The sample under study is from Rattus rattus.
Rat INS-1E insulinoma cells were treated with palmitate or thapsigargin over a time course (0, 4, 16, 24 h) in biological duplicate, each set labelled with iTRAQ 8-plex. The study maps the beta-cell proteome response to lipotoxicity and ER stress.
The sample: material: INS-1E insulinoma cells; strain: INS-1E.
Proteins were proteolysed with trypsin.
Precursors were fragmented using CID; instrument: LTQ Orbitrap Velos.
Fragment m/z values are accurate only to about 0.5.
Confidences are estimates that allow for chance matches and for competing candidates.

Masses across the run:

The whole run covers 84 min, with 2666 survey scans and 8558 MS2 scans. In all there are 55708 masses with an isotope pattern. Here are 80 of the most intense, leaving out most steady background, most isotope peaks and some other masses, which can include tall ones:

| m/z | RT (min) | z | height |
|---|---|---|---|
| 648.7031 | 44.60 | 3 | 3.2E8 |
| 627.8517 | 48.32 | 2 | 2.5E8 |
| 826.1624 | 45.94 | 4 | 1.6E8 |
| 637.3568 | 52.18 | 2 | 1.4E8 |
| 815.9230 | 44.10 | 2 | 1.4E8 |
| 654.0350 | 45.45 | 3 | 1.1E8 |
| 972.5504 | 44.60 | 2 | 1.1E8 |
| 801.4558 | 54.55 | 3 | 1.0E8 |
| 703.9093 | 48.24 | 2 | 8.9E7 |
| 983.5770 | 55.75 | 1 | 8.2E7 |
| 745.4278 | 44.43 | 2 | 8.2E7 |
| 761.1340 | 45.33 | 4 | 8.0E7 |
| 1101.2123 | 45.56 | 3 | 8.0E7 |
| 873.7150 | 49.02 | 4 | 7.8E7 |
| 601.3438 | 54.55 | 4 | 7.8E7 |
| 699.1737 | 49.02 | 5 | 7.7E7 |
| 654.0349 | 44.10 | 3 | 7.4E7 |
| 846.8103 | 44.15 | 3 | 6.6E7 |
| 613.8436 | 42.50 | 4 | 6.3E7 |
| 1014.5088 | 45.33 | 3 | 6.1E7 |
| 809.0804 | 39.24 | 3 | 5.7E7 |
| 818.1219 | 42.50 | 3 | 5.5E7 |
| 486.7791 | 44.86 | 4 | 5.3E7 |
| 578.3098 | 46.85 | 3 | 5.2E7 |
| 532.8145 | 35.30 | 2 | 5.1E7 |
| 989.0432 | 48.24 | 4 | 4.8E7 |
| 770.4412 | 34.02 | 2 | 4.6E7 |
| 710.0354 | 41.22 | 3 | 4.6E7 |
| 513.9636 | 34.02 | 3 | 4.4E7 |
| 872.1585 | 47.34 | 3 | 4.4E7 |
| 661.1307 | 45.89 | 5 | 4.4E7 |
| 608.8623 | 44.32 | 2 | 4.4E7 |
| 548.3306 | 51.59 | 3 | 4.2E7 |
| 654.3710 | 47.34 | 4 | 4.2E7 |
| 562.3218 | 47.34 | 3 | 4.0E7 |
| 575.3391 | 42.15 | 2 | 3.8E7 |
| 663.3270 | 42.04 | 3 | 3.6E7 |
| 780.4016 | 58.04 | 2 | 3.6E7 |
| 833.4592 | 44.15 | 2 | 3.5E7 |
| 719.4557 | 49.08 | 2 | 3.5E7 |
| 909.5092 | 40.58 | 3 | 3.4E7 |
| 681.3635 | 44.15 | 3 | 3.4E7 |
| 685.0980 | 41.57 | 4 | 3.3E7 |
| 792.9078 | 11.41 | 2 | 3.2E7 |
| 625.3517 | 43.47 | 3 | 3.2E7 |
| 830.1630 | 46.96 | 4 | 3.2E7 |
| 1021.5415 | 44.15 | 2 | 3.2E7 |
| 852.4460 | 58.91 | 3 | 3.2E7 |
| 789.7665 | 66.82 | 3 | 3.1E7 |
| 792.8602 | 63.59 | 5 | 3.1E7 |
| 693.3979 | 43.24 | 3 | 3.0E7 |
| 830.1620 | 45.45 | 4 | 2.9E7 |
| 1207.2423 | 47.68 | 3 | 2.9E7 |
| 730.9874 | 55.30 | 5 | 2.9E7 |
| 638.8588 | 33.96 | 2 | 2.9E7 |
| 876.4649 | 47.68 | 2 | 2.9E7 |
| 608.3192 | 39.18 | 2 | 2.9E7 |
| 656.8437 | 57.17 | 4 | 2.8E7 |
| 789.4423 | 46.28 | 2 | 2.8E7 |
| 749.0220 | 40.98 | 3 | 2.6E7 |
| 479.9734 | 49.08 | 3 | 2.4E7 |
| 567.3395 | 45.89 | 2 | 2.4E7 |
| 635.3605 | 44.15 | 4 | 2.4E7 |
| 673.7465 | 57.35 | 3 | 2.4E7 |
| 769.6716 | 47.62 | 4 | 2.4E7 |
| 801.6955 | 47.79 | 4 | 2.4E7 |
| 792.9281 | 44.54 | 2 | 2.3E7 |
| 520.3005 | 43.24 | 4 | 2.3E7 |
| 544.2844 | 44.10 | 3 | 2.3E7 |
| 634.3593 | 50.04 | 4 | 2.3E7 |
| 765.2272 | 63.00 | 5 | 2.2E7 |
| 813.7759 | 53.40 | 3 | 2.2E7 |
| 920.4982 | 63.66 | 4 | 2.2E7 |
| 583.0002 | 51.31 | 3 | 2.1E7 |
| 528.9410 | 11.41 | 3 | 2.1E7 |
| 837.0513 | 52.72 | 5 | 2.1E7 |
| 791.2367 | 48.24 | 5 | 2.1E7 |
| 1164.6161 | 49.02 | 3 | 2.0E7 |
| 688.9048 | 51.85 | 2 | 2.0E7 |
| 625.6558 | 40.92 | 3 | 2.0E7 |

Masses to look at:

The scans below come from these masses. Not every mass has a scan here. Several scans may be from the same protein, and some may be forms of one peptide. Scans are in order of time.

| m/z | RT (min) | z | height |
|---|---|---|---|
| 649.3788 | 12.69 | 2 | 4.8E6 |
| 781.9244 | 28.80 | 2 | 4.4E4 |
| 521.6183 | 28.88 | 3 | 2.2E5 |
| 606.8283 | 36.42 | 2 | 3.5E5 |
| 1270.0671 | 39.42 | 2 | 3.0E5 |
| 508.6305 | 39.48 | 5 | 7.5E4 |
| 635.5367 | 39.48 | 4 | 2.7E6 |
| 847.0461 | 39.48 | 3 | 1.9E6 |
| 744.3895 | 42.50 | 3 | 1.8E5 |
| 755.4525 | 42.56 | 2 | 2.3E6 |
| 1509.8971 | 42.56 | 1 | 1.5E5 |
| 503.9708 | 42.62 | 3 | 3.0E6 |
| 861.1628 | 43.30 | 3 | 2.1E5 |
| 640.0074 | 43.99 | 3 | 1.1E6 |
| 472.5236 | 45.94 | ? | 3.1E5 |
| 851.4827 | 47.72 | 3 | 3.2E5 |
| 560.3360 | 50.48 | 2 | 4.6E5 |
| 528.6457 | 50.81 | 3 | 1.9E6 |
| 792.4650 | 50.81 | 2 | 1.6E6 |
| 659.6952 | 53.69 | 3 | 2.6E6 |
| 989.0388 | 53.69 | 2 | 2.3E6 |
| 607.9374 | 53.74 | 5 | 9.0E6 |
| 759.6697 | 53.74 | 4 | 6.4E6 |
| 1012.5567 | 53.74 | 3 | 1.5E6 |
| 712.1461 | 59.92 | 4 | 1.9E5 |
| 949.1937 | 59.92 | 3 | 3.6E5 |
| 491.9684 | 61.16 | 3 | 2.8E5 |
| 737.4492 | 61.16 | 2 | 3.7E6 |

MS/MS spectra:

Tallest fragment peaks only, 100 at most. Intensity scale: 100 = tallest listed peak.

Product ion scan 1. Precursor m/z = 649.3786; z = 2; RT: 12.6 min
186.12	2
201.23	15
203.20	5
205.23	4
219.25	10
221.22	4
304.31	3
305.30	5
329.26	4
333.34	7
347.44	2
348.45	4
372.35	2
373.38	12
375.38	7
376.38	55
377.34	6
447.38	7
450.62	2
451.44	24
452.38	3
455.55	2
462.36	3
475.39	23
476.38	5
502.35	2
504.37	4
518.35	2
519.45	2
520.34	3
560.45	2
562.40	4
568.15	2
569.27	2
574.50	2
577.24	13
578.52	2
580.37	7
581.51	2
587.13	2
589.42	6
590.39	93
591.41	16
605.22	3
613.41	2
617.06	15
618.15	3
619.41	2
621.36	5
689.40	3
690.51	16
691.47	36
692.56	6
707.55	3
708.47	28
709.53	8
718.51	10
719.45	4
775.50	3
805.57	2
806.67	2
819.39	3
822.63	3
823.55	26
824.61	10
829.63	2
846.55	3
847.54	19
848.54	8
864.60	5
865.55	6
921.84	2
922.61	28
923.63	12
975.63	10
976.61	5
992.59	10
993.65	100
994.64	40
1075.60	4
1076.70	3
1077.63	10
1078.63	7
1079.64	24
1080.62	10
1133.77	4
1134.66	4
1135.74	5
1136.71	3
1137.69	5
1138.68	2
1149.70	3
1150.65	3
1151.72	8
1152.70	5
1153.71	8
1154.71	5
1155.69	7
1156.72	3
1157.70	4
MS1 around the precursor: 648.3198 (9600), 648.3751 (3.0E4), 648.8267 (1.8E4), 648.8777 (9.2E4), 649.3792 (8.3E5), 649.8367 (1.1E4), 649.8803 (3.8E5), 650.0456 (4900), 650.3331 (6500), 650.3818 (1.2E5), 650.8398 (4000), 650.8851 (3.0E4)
Likeliest peptide: [iTRAQ8plex]-AGADVEK[iTRAQ8plex] 75%
Peak assignments: b1 at 376.38, b1 M+1 at 377.34, y1 at 451.44, y1 M+1 at 452.38, b3 at 504.37, y2-H2O at 562.40, y2 at 580.37, y2 M+1 at 581.51, b4 at 619.41, a5 at 690.51, b5 at 718.51, b5 M+1 at 719.45, b6 at 847.54, y5 at 865.55, y6 at 922.61, y6 M+1 at 923.63

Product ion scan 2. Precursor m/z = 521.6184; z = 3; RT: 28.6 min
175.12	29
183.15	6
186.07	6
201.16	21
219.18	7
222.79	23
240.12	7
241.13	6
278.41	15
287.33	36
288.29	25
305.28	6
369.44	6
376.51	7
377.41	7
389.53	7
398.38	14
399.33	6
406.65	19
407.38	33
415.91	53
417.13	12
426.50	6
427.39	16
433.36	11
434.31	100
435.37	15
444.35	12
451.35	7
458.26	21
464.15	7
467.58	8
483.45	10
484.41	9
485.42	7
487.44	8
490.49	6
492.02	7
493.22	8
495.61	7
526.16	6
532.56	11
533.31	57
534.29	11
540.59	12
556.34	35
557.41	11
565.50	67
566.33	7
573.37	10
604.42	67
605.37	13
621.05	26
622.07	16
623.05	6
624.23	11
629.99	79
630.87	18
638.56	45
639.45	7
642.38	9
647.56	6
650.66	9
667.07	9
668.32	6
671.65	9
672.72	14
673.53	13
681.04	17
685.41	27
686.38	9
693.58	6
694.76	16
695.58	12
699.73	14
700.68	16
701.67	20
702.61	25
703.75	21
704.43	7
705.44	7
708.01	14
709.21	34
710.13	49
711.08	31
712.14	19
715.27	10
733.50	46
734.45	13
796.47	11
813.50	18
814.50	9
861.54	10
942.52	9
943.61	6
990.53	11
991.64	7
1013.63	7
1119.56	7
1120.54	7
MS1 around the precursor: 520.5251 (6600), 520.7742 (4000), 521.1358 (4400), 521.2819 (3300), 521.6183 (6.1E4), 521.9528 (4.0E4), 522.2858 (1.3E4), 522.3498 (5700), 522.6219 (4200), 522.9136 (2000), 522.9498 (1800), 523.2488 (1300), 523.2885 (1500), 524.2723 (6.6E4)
Likeliest peptide: [iTRAQ8plex]-EVAEQEERLR 99%
Peak assignments: y1 at 175.12, y3++ at 222.79, y4++ at 287.33, y2 at 288.29, y6++ at 415.91, b1 at 434.31, b1 M+1 at 435.37, y3 at 444.35, b2 at 533.31, b2 M+1 at 534.29, y4-NH3 or y9-H2O++ at 556.34, y9++ at 565.50, y4 at 573.37, b3 at 604.42, b3 M+1 at 605.37, b8++ at 638.56, a4 at 705.44, b4 at 733.50, b4 M+1 at 734.45, y6-NH3 at 813.50, y6-NH3 M+1 at 814.50, b5 at 861.54, y7-NH3 at 942.52, y7-NH3 M+1 at 943.61, b6 at 990.53, b6 M+1 at 991.64, b7 at 1119.56

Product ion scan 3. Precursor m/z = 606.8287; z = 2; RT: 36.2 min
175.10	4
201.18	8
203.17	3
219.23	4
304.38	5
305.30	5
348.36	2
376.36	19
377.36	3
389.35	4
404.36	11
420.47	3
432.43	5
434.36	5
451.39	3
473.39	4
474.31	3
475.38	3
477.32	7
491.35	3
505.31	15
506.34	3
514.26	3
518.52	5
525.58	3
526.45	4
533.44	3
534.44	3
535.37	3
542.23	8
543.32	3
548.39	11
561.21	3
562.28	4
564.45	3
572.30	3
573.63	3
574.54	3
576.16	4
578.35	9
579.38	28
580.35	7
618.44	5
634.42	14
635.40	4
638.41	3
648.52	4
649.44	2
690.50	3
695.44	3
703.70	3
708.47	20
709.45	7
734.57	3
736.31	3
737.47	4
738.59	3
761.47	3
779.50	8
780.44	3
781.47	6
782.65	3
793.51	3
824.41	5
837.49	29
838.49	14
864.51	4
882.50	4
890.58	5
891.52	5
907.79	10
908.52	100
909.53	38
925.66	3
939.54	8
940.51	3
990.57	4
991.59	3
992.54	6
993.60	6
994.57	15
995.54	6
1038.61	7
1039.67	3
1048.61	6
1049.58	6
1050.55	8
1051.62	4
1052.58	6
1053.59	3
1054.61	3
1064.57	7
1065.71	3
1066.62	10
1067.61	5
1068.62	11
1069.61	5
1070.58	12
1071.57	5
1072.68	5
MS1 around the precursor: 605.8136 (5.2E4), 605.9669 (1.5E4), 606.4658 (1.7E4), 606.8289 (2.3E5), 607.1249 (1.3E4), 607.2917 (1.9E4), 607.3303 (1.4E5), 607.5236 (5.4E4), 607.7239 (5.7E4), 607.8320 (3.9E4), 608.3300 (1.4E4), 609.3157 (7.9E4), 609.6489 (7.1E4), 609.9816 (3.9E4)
Likeliest peptide: [iTRAQ8plex]-AEEFTGVR 99%
Peak assignments: y1 at 175.10, a1 at 348.36, b1 at 376.36, b1 M+1 at 377.36, a2 at 477.32, b2 at 505.31, b2 M+1 at 506.34, y5 at 579.38, y5 M+1 at 580.35, b3 at 634.42, b3 M+1 at 635.40, y6-H2O at 690.50, y6 at 708.47, y6 M+1 at 709.45, b4 at 781.47, b4 M+1 at 782.65, y7 at 837.49, y7 M+1 at 838.49, b5-H2O at 864.51, b5 at 882.50, b6 at 939.54, b6 M+1 at 940.51, b7 at 1038.61, b7 M+1 at 1039.67

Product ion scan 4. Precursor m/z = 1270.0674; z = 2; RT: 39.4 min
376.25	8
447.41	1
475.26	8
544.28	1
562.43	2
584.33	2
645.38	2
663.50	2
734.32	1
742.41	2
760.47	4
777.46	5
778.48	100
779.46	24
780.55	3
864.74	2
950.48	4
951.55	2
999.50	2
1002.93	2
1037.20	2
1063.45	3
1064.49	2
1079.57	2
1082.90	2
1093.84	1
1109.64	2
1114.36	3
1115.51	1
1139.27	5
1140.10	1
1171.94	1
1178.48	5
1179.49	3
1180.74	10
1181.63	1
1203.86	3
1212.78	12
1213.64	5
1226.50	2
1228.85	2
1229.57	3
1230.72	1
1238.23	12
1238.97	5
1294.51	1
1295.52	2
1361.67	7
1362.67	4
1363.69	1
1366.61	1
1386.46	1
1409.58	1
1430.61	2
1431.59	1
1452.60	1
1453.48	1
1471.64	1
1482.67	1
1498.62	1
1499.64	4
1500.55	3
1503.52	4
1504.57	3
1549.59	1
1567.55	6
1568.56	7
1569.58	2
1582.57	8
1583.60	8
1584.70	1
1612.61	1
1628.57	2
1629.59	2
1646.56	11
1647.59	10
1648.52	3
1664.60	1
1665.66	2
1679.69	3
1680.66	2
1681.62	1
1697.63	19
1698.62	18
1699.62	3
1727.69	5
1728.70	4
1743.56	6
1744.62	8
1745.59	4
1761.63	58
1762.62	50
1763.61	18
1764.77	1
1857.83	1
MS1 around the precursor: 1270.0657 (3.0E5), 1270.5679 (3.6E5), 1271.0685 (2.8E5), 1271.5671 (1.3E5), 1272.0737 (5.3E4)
Likeliest peptide: [iTRAQ8plex]-AVSTDPPHHDHNDEFC[Carbamidomethyl]LM[Oxidation]P 99%
Peak assignments: b2 at 475.26, b3 at 562.43, b5-H2O at 760.47, b5 at 778.48, b5 M+1 at 779.46, b8 at 1109.64, y9 at 1178.48, y9 M+1 at 1179.49, b18++ at 1212.78, b10 at 1361.67, b10 M+1 at 1362.67, y12 at 1567.55, y12 M+1 at 1568.56, y13-H2O at 1646.56, y13-H2O M+1 at 1647.59, b13 at 1727.69, b13 M+1 at 1728.70, y14-H2O at 1743.56, y14-NH3 at 1744.62, y14-NH3 M+1 at 1745.59, y14 at 1761.63, y14 M+1 at 1762.62

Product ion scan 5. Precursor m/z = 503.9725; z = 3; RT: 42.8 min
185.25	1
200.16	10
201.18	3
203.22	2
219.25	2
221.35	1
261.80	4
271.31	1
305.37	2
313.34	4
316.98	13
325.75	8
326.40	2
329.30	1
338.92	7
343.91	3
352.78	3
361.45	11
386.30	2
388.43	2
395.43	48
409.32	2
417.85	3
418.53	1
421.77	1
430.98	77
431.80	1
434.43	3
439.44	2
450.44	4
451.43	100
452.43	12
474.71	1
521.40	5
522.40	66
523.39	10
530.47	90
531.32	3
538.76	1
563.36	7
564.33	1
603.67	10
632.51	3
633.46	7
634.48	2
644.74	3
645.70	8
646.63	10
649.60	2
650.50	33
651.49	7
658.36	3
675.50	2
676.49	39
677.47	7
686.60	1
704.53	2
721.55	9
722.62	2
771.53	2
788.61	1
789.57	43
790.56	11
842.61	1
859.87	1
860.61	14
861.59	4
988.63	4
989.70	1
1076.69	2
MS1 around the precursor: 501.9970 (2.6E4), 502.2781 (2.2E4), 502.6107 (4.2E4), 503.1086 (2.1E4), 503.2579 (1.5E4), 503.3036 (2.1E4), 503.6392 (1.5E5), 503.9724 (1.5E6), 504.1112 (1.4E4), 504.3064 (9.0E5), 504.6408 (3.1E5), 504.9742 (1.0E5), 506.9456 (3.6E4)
Likeliest peptide: [iTRAQ8plex]-EEILAQAK[iTRAQ8plex] 99%
Peak assignments: y2++ at 261.80, y3++ at 325.75, y4++ at 361.45, b4++ at 395.43, y5++ at 417.85, b5++ at 430.98, y1 at 451.43, y1 M+1 at 452.43, b7-H2O++ at 521.40, y2 at 522.40, y2 M+1 at 523.39, b7++ at 530.47, b2 at 563.36, b2 M+1 at 564.33, y3-H2O at 632.51, y3-NH3 at 633.46, y3-NH3 M+1 at 634.48, y3 at 650.50, y3 M+1 at 651.49, b3 at 676.49, b3 M+1 at 677.47, y4-NH3 at 704.53, y4 at 721.55, y4 M+1 at 722.62, b4 at 789.57, b4 M+1 at 790.56, b5 at 860.61, b5 M+1 at 861.59, b6 at 988.63, b6 M+1 at 989.70, y7 at 1076.69

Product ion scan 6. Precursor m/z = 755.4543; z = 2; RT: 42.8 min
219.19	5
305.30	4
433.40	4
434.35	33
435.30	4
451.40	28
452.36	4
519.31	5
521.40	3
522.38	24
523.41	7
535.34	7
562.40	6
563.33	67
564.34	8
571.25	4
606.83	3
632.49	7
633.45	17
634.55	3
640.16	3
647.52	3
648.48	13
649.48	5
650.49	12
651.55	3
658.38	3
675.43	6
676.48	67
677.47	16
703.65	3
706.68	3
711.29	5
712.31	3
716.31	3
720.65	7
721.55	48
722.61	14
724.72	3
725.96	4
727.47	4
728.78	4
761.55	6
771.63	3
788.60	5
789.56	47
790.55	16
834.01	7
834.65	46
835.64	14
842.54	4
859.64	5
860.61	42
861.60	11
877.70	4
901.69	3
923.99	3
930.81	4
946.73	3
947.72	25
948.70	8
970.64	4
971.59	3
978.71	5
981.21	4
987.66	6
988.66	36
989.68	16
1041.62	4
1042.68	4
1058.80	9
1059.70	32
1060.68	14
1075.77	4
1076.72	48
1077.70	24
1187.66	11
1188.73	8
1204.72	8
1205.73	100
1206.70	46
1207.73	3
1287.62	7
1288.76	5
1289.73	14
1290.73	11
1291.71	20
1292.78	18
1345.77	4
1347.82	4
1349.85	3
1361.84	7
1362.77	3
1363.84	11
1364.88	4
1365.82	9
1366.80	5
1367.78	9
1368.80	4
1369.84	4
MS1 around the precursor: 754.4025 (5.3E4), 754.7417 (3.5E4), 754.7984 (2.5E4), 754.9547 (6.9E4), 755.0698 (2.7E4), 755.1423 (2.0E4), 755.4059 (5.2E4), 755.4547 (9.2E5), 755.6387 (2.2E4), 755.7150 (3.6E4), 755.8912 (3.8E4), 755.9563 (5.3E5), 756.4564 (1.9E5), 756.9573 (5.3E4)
The same neutral mass as scan 5, in a different charge state and at about the same time. Shared peaks include that scan's b4, b5, b6, y1, y2, y3, y4 and y7.
Likeliest peptide: [iTRAQ8plex]-EEILAQAK[iTRAQ8plex] 99%
Peak assignments: y1-H2O at 433.40, b1 at 434.35, b1 M+1 at 435.30, y1 at 451.40, y1 M+1 at 452.36, y2 at 522.38, y2 M+1 at 523.41, a2 at 535.34, b2 at 563.33, b2 M+1 at 564.34, y3-H2O at 632.49, y3-NH3 at 633.45, y3-NH3 M+1 at 634.55, a3 at 648.48, y3 at 650.49, y3 M+1 at 651.55, b3-H2O at 658.38, b3 at 676.48, b3 M+1 at 677.47, y4 at 721.55, y4 M+1 at 722.61, a4 at 761.55, b4-H2O at 771.63, b4 at 789.56, b4 M+1 at 790.55, y5 at 834.65, y5 M+1 at 835.64, b5-H2O at 842.54, b5 at 860.61, b5 M+1 at 861.60, y6 at 947.72, y6 M+1 at 948.70, b6-H2O at 970.64, b6 at 988.66, b6 M+1 at 989.68, b7-H2O at 1041.62, b7-NH3 at 1042.68, y7-H2O at 1058.80, b7 at 1059.70, b7 M+1 at 1060.68, y7 at 1076.72, y7 M+1 at 1077.70

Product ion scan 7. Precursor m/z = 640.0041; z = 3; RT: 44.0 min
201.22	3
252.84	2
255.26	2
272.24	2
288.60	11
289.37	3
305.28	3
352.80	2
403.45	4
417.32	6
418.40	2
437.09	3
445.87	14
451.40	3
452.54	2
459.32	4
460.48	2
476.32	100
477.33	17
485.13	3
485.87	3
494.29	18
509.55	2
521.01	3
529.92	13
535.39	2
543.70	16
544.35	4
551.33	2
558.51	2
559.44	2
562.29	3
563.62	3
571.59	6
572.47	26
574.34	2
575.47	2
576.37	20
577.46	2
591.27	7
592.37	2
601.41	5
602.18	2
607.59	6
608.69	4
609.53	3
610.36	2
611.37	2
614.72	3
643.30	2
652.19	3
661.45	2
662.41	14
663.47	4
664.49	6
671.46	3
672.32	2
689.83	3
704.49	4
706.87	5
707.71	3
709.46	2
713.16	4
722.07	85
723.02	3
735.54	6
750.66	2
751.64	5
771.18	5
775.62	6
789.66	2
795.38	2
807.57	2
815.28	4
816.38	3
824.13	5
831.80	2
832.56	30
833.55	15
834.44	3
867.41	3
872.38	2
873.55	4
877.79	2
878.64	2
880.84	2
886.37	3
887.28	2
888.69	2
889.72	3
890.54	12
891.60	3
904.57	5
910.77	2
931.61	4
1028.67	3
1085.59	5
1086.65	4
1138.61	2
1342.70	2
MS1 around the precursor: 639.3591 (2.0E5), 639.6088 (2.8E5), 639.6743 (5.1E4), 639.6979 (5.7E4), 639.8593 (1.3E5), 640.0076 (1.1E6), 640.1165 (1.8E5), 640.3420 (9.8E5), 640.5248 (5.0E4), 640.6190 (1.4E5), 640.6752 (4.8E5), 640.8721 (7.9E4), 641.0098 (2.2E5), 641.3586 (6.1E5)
Likeliest peptide: [iTRAQ8plex]-RDQEGPVGLADFGPR 99%
Peak assignments: y2-NH3 at 255.26, y2 at 272.24, b2++ at 288.60, b5++ at 445.87, y4-NH3 at 459.32, y4 at 476.32, y4 M+1 at 477.33, b6++ at 494.29, y11++ or b7++ at 543.70, b8++ at 572.47, y5-NH3 at 574.34, b2 at 576.37, b2 M+1 at 577.46, y5 at 591.27, y5 M+1 at 592.37, y6 at 662.41, y6 M+1 at 663.47, b10++ at 664.49, b3 at 704.49, b11++ at 722.07, b13++ at 824.13, y8 at 832.56, b5-NH3 at 873.55, b5 at 890.54, b5 M+1 at 891.60, y9 at 931.61, y10 at 1028.67, y11 at 1085.59, y13 at 1342.70

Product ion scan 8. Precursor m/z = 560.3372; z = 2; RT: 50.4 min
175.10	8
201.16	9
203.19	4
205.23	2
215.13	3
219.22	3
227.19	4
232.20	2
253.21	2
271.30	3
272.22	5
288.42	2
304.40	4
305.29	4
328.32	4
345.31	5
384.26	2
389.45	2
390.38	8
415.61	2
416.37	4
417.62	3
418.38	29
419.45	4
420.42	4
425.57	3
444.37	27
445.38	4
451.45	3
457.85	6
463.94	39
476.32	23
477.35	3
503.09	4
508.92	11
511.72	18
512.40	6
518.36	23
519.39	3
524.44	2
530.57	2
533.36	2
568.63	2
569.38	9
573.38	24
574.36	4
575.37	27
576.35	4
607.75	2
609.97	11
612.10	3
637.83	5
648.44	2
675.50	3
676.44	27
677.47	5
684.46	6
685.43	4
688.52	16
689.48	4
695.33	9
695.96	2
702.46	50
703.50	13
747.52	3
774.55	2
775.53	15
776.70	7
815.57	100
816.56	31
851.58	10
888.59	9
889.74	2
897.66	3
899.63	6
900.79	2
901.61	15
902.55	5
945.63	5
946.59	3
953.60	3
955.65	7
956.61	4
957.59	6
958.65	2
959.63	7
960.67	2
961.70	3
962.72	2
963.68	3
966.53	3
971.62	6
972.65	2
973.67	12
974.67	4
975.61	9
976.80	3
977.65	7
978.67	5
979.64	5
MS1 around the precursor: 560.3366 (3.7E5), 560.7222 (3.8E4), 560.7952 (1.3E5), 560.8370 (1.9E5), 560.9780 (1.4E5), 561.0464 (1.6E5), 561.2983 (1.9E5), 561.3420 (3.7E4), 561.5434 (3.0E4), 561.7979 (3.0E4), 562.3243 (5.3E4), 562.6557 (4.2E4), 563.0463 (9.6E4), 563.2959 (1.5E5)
Likeliest peptide: [iTRAQ8plex]-LEEVLGR 99%
Peak assignments: y1 at 175.10, y2 at 232.20, y3 at 345.31, a1 at 390.38, b1 at 418.38, b1 M+1 at 419.45, y4 at 444.37, y4 M+1 at 445.38, y5 at 573.38, y5 M+1 at 574.36, a3 at 648.44, b3 at 676.44, b3 M+1 at 677.47, y6-H2O at 684.46, y6 at 702.46, y6 M+1 at 703.50, b4 at 775.53, b4 M+1 at 776.70, b5 at 888.59, b5 M+1 at 889.74, b6 at 945.63, b6 M+1 at 946.59

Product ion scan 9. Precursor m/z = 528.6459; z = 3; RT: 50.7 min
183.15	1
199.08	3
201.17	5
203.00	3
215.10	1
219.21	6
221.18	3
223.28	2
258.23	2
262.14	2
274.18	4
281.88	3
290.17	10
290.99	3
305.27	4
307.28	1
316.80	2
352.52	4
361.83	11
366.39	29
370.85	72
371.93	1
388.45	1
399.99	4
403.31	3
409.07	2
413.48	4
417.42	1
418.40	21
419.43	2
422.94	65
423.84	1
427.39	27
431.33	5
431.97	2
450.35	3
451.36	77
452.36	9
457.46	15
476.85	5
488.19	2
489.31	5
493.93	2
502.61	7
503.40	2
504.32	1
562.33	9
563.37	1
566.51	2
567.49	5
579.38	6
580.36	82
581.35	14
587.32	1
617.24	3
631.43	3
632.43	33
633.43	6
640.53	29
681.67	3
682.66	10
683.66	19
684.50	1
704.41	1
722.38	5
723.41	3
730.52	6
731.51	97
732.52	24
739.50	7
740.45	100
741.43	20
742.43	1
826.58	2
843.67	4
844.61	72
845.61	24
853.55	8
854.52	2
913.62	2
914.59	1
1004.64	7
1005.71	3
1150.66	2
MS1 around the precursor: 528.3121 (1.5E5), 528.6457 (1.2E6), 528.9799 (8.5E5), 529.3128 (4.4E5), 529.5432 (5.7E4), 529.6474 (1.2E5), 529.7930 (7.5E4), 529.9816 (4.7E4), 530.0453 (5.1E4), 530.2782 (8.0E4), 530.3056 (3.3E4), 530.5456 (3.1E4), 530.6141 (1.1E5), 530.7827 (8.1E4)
Likeliest peptide: [iTRAQ8plex]-LVDVIC[Carbamidomethyl]EK[iTRAQ8plex] 99%
Peak assignments: b4++ at 366.39, y3++ at 370.85, b1 or y4-H2O++ at 418.40, b5++ at 422.94, y4++ at 427.39, y1 at 451.36, y1 M+1 at 452.36, y5++ at 476.85, y2-H2O at 562.33, y2-H2O M+1 at 563.37, b7++ at 567.49, y2 at 580.36, y2 M+1 at 581.35, b3 at 632.43, b3 M+1 at 633.43, y3-H2O at 722.38, b4 at 731.51, b4 M+1 at 732.52, y3 at 740.45, y3 M+1 at 741.43, b5 at 844.61, b5 M+1 at 845.61, y4 at 853.55, y4 M+1 at 854.52, b6 at 1004.64, b6 M+1 at 1005.71

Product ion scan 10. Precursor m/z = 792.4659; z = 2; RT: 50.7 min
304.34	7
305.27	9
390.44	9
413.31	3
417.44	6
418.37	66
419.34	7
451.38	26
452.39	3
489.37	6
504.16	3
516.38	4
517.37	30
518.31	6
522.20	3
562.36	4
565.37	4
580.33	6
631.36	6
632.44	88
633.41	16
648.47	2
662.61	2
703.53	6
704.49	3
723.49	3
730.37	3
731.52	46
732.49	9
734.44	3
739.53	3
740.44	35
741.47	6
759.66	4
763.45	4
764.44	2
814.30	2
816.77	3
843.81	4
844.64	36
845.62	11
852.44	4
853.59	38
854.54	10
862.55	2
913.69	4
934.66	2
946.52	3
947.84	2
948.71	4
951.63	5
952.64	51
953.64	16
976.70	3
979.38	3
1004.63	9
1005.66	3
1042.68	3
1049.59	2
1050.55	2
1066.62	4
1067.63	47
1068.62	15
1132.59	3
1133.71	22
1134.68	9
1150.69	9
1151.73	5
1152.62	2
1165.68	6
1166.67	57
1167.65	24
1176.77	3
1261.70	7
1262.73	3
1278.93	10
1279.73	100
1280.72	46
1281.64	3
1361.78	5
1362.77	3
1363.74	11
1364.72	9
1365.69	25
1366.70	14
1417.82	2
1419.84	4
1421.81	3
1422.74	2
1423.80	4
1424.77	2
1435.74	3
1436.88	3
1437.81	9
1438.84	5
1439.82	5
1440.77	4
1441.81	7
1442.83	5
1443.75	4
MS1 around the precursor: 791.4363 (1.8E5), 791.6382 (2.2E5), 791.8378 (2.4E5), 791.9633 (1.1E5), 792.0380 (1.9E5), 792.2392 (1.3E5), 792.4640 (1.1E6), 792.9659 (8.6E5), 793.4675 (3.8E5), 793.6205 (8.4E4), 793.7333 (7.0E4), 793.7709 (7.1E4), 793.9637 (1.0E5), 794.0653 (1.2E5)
The same neutral mass as scan 9, at another charge and at about the same time. Shared peaks include that scan's b3, b4, b5, b6, y1, y2, y3 and y4.
Likeliest peptide: [iTRAQ8plex]-LVDVIC[Carbamidomethyl]EK[iTRAQ8plex] 99%
Peak assignments: a1 at 390.44, b1 at 418.37, b1 M+1 at 419.34, y1 at 451.38, y1 M+1 at 452.39, a2 at 489.37, b2 at 517.37, b2 M+1 at 518.31, y2 at 580.33, b3 at 632.44, b3 M+1 at 633.41, a4 at 703.53, y3-NH3 at 723.49, b4 at 731.52, b4 M+1 at 732.49, y3 at 740.44, y3 M+1 at 741.47, b5 at 844.64, b5 M+1 at 845.62, y4 at 853.59, y4 M+1 at 854.54, y5-H2O at 934.66, y5 at 952.64, y5 M+1 at 953.64, b6 at 1004.63, b6 M+1 at 1005.66, y6-H2O at 1049.59, y6 at 1067.63, y6 M+1 at 1068.62, b7 at 1133.71, b7 M+1 at 1134.68, y7 at 1166.67, y7 M+1 at 1167.65

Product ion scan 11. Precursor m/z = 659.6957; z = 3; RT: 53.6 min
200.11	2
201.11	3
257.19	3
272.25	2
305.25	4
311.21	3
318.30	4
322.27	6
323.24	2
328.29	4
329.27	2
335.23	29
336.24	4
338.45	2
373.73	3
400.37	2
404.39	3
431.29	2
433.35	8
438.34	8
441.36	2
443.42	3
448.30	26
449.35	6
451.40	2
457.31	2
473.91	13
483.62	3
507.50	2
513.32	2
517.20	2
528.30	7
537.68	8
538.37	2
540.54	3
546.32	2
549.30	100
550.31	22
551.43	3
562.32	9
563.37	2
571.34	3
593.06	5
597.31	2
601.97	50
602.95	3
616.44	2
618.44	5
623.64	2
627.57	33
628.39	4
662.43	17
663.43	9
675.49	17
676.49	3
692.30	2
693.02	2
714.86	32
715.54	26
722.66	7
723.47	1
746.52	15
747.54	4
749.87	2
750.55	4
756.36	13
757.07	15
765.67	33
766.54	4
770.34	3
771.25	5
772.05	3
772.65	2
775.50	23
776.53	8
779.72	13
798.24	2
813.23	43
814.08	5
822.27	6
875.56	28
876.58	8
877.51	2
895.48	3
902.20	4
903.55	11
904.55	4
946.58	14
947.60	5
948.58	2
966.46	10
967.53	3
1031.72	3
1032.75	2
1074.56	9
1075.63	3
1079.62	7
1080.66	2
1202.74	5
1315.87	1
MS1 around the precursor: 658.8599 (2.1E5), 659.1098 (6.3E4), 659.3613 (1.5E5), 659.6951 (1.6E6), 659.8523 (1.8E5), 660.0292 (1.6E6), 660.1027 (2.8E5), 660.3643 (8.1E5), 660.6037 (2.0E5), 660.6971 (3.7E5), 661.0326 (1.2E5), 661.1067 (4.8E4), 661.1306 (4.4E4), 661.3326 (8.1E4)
Likeliest peptide: [iTRAQ8plex]-QEIAEAQQLITIC[Carbamidomethyl]R 99%
Peak assignments: y2 at 335.23, b1 at 433.35, b5++ at 438.34, y3 at 448.30, y3 M+1 at 449.35, b6++ at 473.91, b7++ at 537.68, y4 at 549.30, y4 M+1 at 550.31, b2 at 562.32, b2 M+1 at 563.37, b8++ at 601.97, y5 at 662.43, y5 M+1 at 663.43, b3 at 675.49, b3 M+1 at 676.49, b10++ at 714.86, b4 at 746.52, b4 M+1 at 747.54, b11++ at 765.67, y6 at 775.50, y6 M+1 at 776.53, b12-H2O++ at 813.23, b5 at 875.56, b5 M+1 at 876.58, b13++ at 902.20, y7 at 903.55, y7 M+1 at 904.55, b6 at 946.58, b6 M+1 at 947.60, y8 at 1031.72, y8 M+1 at 1032.75, b7 at 1074.56, b7 M+1 at 1075.63, b8 at 1202.74

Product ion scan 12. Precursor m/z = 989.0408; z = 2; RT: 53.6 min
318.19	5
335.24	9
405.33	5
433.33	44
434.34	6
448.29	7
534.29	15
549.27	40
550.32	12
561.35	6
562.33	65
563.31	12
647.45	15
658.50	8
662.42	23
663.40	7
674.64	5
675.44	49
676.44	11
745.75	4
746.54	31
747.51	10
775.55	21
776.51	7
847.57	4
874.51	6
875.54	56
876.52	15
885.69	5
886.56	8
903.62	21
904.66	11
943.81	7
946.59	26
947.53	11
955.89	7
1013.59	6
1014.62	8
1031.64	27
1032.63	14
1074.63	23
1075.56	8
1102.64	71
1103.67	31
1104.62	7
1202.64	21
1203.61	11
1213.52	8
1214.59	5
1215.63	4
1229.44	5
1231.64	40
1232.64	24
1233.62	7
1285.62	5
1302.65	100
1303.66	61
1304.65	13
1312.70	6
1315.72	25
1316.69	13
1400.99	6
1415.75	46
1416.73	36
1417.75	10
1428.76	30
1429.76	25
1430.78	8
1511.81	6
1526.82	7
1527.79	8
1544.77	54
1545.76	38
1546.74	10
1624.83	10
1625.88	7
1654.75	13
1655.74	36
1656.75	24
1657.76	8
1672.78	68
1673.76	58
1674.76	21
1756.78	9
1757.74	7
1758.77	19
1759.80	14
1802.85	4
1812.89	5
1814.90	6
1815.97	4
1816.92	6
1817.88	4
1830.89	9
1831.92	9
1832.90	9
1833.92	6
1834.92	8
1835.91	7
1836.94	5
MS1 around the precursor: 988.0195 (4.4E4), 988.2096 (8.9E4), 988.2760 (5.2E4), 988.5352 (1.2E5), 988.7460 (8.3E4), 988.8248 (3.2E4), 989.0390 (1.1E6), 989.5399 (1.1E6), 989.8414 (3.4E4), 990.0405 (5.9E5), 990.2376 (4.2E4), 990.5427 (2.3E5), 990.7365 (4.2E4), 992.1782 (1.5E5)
The same neutral mass as scan 11, in a different charge state and at about the same time. Recurring here: scan 11's b8, y2, y3, y4, y5, y6, y7 and y8.
Likeliest peptide: [iTRAQ8plex]-QEIAEAQQLITIC[Carbamidomethyl]R 99%
Peak assignments: y2-NH3 at 318.19, y2 at 335.24, a1 at 405.33, b1 at 433.33, b1 M+1 at 434.34, y3 at 448.29, a2 at 534.29, y4 at 549.27, y4 M+1 at 550.32, b2 at 562.33, b2 M+1 at 563.31, a3 at 647.45, b3-NH3 at 658.50, y5 at 662.42, y5 M+1 at 663.40, b3 at 675.44, b3 M+1 at 676.44, b4 at 746.54, b4 M+1 at 747.51, y6 at 775.55, y6 M+1 at 776.51, a5 at 847.57, b5 at 875.54, b5 M+1 at 876.52, y7-NH3 at 886.56, y7 at 903.62, y7 M+1 at 904.66, b6 at 946.59, b6 M+1 at 947.53, y8-H2O at 1013.59, y8-NH3 at 1014.62, y8 at 1031.64, y8 M+1 at 1032.63, b7 at 1074.63, b7 M+1 at 1075.56, y9 at 1102.64, y9 M+1 at 1103.67, b8 at 1202.64, b8 M+1 at 1203.61, y10 at 1231.64, y10 M+1 at 1232.64, y11-NH3 at 1285.62, y11 at 1302.65, y11 M+1 at 1303.66, b9 at 1315.72, b9 M+1 at 1316.69, y12 at 1415.75, y12 M+1 at 1416.73, b10 at 1428.76, b10 M+1 at 1429.76, b11-H2O at 1511.81, y13-H2O at 1526.82, y13 at 1544.77, y13 M+1 at 1545.76, b12-H2O at 1624.83, b13 at 1802.85

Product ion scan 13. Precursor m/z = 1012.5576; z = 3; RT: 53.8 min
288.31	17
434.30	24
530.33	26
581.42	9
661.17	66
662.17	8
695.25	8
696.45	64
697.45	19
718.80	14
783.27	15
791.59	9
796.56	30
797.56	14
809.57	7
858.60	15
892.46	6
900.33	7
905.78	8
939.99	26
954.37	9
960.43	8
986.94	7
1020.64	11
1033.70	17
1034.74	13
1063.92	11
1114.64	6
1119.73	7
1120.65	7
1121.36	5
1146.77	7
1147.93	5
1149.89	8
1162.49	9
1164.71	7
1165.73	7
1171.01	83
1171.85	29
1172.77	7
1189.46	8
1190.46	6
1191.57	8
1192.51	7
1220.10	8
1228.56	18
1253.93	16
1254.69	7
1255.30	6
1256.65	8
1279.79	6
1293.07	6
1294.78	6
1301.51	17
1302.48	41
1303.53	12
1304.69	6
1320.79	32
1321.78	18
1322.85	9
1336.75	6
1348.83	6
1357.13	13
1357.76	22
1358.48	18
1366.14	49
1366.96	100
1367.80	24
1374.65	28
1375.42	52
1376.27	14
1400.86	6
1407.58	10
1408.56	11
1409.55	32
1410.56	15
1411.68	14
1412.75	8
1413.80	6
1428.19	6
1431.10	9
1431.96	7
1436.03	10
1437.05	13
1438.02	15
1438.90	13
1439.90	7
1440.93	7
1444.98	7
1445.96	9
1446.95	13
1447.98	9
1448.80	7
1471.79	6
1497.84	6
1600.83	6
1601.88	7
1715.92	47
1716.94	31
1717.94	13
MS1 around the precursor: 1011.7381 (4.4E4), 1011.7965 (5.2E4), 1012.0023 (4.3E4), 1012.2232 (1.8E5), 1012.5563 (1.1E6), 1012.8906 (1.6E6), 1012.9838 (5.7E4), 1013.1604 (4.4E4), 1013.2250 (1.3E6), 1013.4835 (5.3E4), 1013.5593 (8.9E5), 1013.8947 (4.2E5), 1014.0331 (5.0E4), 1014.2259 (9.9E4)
Likeliest peptide: [iTRAQ8plex]-EFDLTK[iTRAQ8plex]EEDLAALRHEIELR 99%
Peak assignments: y2 at 288.31, b1 at 434.30, y4 at 530.33, b2 at 581.42, y11++ at 661.17, b3 at 696.45, b3 M+1 at 697.45, y12++ at 718.80, y13++ at 783.27, y6 at 796.56, y6 M+1 at 797.56, b4 at 809.57, b9++ at 858.60, b5-H2O at 892.46, b13-H2O++ at 1033.70, y15++ at 1063.92, y9-NH3 at 1119.73, y17++ at 1171.01, b15++ at 1189.46, y18++ at 1228.56, b16++ at 1253.93, y11 at 1320.79, y11 M+1 at 1321.78, b18++ at 1374.65, b7 at 1471.79, b8 at 1600.83, b8 M+1 at 1601.88, b9 at 1715.92, b9 M+1 at 1716.94

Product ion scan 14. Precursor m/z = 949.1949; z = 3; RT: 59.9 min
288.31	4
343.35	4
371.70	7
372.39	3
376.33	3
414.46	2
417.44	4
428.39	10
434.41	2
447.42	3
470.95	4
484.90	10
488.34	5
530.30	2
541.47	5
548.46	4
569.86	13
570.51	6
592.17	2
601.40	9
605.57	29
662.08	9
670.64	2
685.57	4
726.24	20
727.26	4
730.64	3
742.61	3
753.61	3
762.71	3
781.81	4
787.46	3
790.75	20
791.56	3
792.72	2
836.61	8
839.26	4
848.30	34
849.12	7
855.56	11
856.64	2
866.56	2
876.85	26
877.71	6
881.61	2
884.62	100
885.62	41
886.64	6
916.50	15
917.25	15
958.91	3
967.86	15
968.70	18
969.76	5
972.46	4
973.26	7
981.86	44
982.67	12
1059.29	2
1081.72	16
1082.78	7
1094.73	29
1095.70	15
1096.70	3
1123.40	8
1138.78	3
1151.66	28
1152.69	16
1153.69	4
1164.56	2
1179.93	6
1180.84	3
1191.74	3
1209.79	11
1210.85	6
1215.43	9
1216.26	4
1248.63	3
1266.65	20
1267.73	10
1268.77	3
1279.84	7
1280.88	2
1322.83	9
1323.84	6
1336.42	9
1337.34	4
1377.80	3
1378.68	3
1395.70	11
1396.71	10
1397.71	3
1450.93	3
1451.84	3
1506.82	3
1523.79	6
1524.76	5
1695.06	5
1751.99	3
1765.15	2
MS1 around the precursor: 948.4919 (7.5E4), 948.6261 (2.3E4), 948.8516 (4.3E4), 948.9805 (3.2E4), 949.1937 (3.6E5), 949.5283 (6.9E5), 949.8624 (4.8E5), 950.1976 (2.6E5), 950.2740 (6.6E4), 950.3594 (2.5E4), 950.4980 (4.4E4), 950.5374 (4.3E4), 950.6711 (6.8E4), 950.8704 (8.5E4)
Likeliest peptide: [iTRAQ8plex]-AATHGLILGALQEDGPLPGELAELR 99%
Peak assignments: y2 at 288.31, b1 at 376.33, y3 at 417.44, b6++ at 428.39, b2 at 447.42, b7++ at 484.90, y4 at 488.34, b3-H2O at 530.30, b3 at 548.46, b9++ at 569.86, y5 at 601.40, b10++ at 605.57, b11++ at 662.08, b4 at 685.57, b12++ at 726.24, y6 at 730.64, b5 at 742.61, y14++ at 762.71, y7 at 787.46, b13++ at 790.75, b14++ at 848.30, b6 at 855.56, b6 M+1 at 856.64, y8-H2O at 866.56, b15++ at 876.85, y8 at 884.62, y8 M+1 at 885.62, b16-H2O++ or b16-NH3++ at 916.50, b7 at 968.70, b7 M+1 at 969.76, b17++ at 981.86, b8 at 1081.72, b8 M+1 at 1082.78, y10 at 1094.73, y10 M+1 at 1095.70, b20++ at 1123.40, b9 at 1138.78, y11 at 1151.66, y11 M+1 at 1152.69, b21++ at 1179.93, b10 at 1209.79, b10 M+1 at 1210.85, b22++ at 1215.43, y12 at 1266.65, y12 M+1 at 1267.73, b23++ at 1279.84, b11 at 1322.83, b11 M+1 at 1323.84, b24++ at 1336.42, y13 at 1395.70, y13 M+1 at 1396.71, b12 at 1450.93, b12 M+1 at 1451.84, y14 at 1523.79, y14 M+1 at 1524.76, b14 at 1695.06, b15 at 1751.99, y17 at 1765.15

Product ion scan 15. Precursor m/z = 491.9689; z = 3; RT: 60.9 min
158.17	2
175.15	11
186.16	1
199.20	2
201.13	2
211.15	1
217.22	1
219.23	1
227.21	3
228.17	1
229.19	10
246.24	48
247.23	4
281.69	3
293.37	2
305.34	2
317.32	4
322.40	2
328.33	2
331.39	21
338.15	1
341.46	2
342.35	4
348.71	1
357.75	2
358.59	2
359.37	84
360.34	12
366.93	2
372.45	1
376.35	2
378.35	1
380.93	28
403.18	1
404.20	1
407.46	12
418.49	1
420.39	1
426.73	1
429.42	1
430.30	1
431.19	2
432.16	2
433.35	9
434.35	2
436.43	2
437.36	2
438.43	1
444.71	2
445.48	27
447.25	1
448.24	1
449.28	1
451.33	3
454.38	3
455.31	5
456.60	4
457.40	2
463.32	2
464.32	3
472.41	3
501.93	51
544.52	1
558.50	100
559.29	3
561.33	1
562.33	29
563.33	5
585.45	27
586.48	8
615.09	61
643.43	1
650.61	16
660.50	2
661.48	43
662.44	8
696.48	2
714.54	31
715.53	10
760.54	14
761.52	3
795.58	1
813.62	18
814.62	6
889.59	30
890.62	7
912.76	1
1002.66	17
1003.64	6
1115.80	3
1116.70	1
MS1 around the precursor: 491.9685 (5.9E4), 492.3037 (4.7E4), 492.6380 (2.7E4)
Likeliest peptide: [iTRAQ8plex]-QEVVELLLAR 99%
Peak assignments: y1-NH3 at 158.17, y1 at 175.15, y2-NH3 at 229.19, y2 at 246.24, b3++ at 331.39, y3-NH3 at 342.35, y3 at 359.37, y3 M+1 at 360.34, b4++ at 380.93, y7++ at 407.46, b1 at 433.35, b1 M+1 at 434.35, b5++ at 445.48, y4-H2O at 454.38, y4-NH3 at 455.31, y4 at 472.41, b6++ at 501.93, b7++ at 558.50, b2 at 562.33, b2 M+1 at 563.33, y5 at 585.45, y5 M+1 at 586.48, b8++ at 615.09, b9++ at 650.61, b3 at 661.48, b3 M+1 at 662.44, y6 at 714.54, y6 M+1 at 715.53, b4 at 760.54, b4 M+1 at 761.52, y7 at 813.62, y7 M+1 at 814.62, b5 at 889.59, b5 M+1 at 890.62, b6 at 1002.66, b6 M+1 at 1003.64, b7 at 1115.80, b7 M+1 at 1116.70

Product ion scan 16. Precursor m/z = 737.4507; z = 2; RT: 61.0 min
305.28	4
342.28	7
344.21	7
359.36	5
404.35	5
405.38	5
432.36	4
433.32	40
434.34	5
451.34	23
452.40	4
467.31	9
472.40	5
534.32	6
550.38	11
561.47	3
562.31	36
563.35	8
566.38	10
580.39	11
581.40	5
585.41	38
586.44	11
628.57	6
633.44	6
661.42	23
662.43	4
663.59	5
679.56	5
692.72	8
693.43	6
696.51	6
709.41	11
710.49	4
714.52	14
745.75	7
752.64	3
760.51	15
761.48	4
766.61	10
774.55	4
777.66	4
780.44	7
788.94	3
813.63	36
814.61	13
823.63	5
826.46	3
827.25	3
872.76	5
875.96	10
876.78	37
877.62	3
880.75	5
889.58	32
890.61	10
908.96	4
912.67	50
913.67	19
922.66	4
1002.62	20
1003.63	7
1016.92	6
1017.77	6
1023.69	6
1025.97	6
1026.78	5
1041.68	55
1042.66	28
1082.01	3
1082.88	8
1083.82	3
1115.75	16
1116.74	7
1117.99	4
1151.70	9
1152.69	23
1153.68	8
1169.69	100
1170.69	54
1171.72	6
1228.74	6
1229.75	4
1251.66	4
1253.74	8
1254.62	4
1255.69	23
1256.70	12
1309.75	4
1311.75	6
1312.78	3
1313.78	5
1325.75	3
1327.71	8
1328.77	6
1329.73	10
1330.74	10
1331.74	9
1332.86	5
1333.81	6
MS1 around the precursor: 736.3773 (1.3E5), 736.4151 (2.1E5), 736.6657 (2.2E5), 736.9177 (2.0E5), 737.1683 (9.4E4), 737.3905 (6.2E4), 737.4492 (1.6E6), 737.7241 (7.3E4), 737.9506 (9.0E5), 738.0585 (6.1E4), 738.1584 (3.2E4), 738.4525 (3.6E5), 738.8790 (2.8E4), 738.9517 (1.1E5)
Same neutral mass as scan 15, at another charge and at about the same time. Shared peaks include that scan's b5, b6, b7, y3, y4, y5, y6 and y7.
Likeliest peptide: [iTRAQ8plex]-QEVVELLLAR 99%
Peak assignments: y3-NH3 at 342.28, y3 at 359.36, a1 at 405.38, b1 at 433.32, b1 M+1 at 434.34, y4 at 472.40, a2 at 534.32, b2 at 562.31, b2 M+1 at 563.35, y5 at 585.41, y5 M+1 at 586.44, a3 at 633.44, b3 at 661.42, b3 M+1 at 662.43, y6-H2O at 696.51, y6 at 714.52, b4 at 760.51, b4 M+1 at 761.48, y7 at 813.63, y7 M+1 at 814.61, b5 at 889.58, b5 M+1 at 890.61, y8 at 912.67, y8 M+1 at 913.67, b6 at 1002.62, b6 M+1 at 1003.63, y9-H2O at 1023.69, y9 at 1041.68, y9 M+1 at 1042.66, b7 at 1115.75, b7 M+1 at 1116.74, b8 at 1228.74, b8 M+1 at 1229.75

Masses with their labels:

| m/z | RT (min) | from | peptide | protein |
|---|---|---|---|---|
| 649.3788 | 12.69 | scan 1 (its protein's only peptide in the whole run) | [iTRAQ8plex]-AGADVEK[iTRAQ8plex] (uncertain) | Uroc1, if the peptide is right (rests on one peptide) |
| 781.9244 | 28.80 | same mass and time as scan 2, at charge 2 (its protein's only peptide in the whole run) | [iTRAQ8plex]-EVAEQEERLR | Epn2 (rests on one peptide) |
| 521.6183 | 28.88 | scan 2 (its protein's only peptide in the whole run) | [iTRAQ8plex]-EVAEQEERLR | Epn2 (rests on one peptide) |
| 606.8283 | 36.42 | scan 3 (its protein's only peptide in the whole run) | [iTRAQ8plex]-AEEFTGVR | Urb1 (rests on one peptide) |
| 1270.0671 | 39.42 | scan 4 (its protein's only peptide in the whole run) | [iTRAQ8plex]-AVSTDPPHHDHNDEFC[Carbamidomethyl]LM[Oxidation]P | Bex1 (rests on one peptide) |
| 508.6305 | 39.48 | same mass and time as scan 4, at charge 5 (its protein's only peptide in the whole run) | [iTRAQ8plex]-AVSTDPPHHDHNDEFC[Carbamidomethyl]LM[Oxidation]P | Bex1 (rests on one peptide) |
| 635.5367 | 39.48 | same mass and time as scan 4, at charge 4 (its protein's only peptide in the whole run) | [iTRAQ8plex]-AVSTDPPHHDHNDEFC[Carbamidomethyl]LM[Oxidation]P | Bex1 (rests on one peptide) |
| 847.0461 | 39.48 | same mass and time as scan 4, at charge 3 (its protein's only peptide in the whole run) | [iTRAQ8plex]-AVSTDPPHHDHNDEFC[Carbamidomethyl]LM[Oxidation]P | Bex1 (rests on one peptide) |
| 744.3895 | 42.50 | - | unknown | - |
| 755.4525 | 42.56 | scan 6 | [iTRAQ8plex]-EEILAQAK[iTRAQ8plex] | Myh9 |
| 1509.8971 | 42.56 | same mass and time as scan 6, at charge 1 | [iTRAQ8plex]-EEILAQAK[iTRAQ8plex] | Myh9 |
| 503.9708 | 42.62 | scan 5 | [iTRAQ8plex]-EEILAQAK[iTRAQ8plex] | Myh9 |
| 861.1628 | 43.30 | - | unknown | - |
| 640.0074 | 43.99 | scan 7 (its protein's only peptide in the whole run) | [iTRAQ8plex]-RDQEGPVGLADFGPR | Mlxipl (rests on one peptide) |
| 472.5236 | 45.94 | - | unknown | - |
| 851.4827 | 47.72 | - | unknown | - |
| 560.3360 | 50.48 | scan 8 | [iTRAQ8plex]-LEEVLGR | Pde4dip |
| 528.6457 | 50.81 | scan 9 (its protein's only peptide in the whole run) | [iTRAQ8plex]-LVDVIC[Carbamidomethyl]EK[iTRAQ8plex] | Rab3a (rests on one peptide) |
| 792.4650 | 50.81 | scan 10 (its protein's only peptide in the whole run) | [iTRAQ8plex]-LVDVIC[Carbamidomethyl]EK[iTRAQ8plex] | Rab3a (rests on one peptide) |
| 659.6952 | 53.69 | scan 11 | [iTRAQ8plex]-QEIAEAQQLITIC[Carbamidomethyl]R | Copa |
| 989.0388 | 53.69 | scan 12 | [iTRAQ8plex]-QEIAEAQQLITIC[Carbamidomethyl]R | Copa |
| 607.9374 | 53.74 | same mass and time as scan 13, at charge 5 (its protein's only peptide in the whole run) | [iTRAQ8plex]-EFDLTK[iTRAQ8plex]EEDLAALRHEIELR | Opa1 (rests on one peptide) |
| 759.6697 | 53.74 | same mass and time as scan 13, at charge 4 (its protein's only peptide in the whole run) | [iTRAQ8plex]-EFDLTK[iTRAQ8plex]EEDLAALRHEIELR | Opa1 (rests on one peptide) |
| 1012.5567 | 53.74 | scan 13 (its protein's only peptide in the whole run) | [iTRAQ8plex]-EFDLTK[iTRAQ8plex]EEDLAALRHEIELR | Opa1 (rests on one peptide) |
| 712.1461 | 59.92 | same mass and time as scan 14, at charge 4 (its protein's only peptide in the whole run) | [iTRAQ8plex]-AATHGLILGALQEDGPLPGELAELR | Rusf1 (rests on one peptide) |
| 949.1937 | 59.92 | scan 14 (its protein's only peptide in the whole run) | [iTRAQ8plex]-AATHGLILGALQEDGPLPGELAELR | Rusf1 (rests on one peptide) |
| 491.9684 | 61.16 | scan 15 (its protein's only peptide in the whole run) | [iTRAQ8plex]-QEVVELLLAR | a variant or close relative of Ankhd1 (rests on one peptide) |
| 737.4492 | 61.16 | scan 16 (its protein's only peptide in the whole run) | [iTRAQ8plex]-QEVVELLLAR | a variant or close relative of Ankhd1 (rests on one peptide) |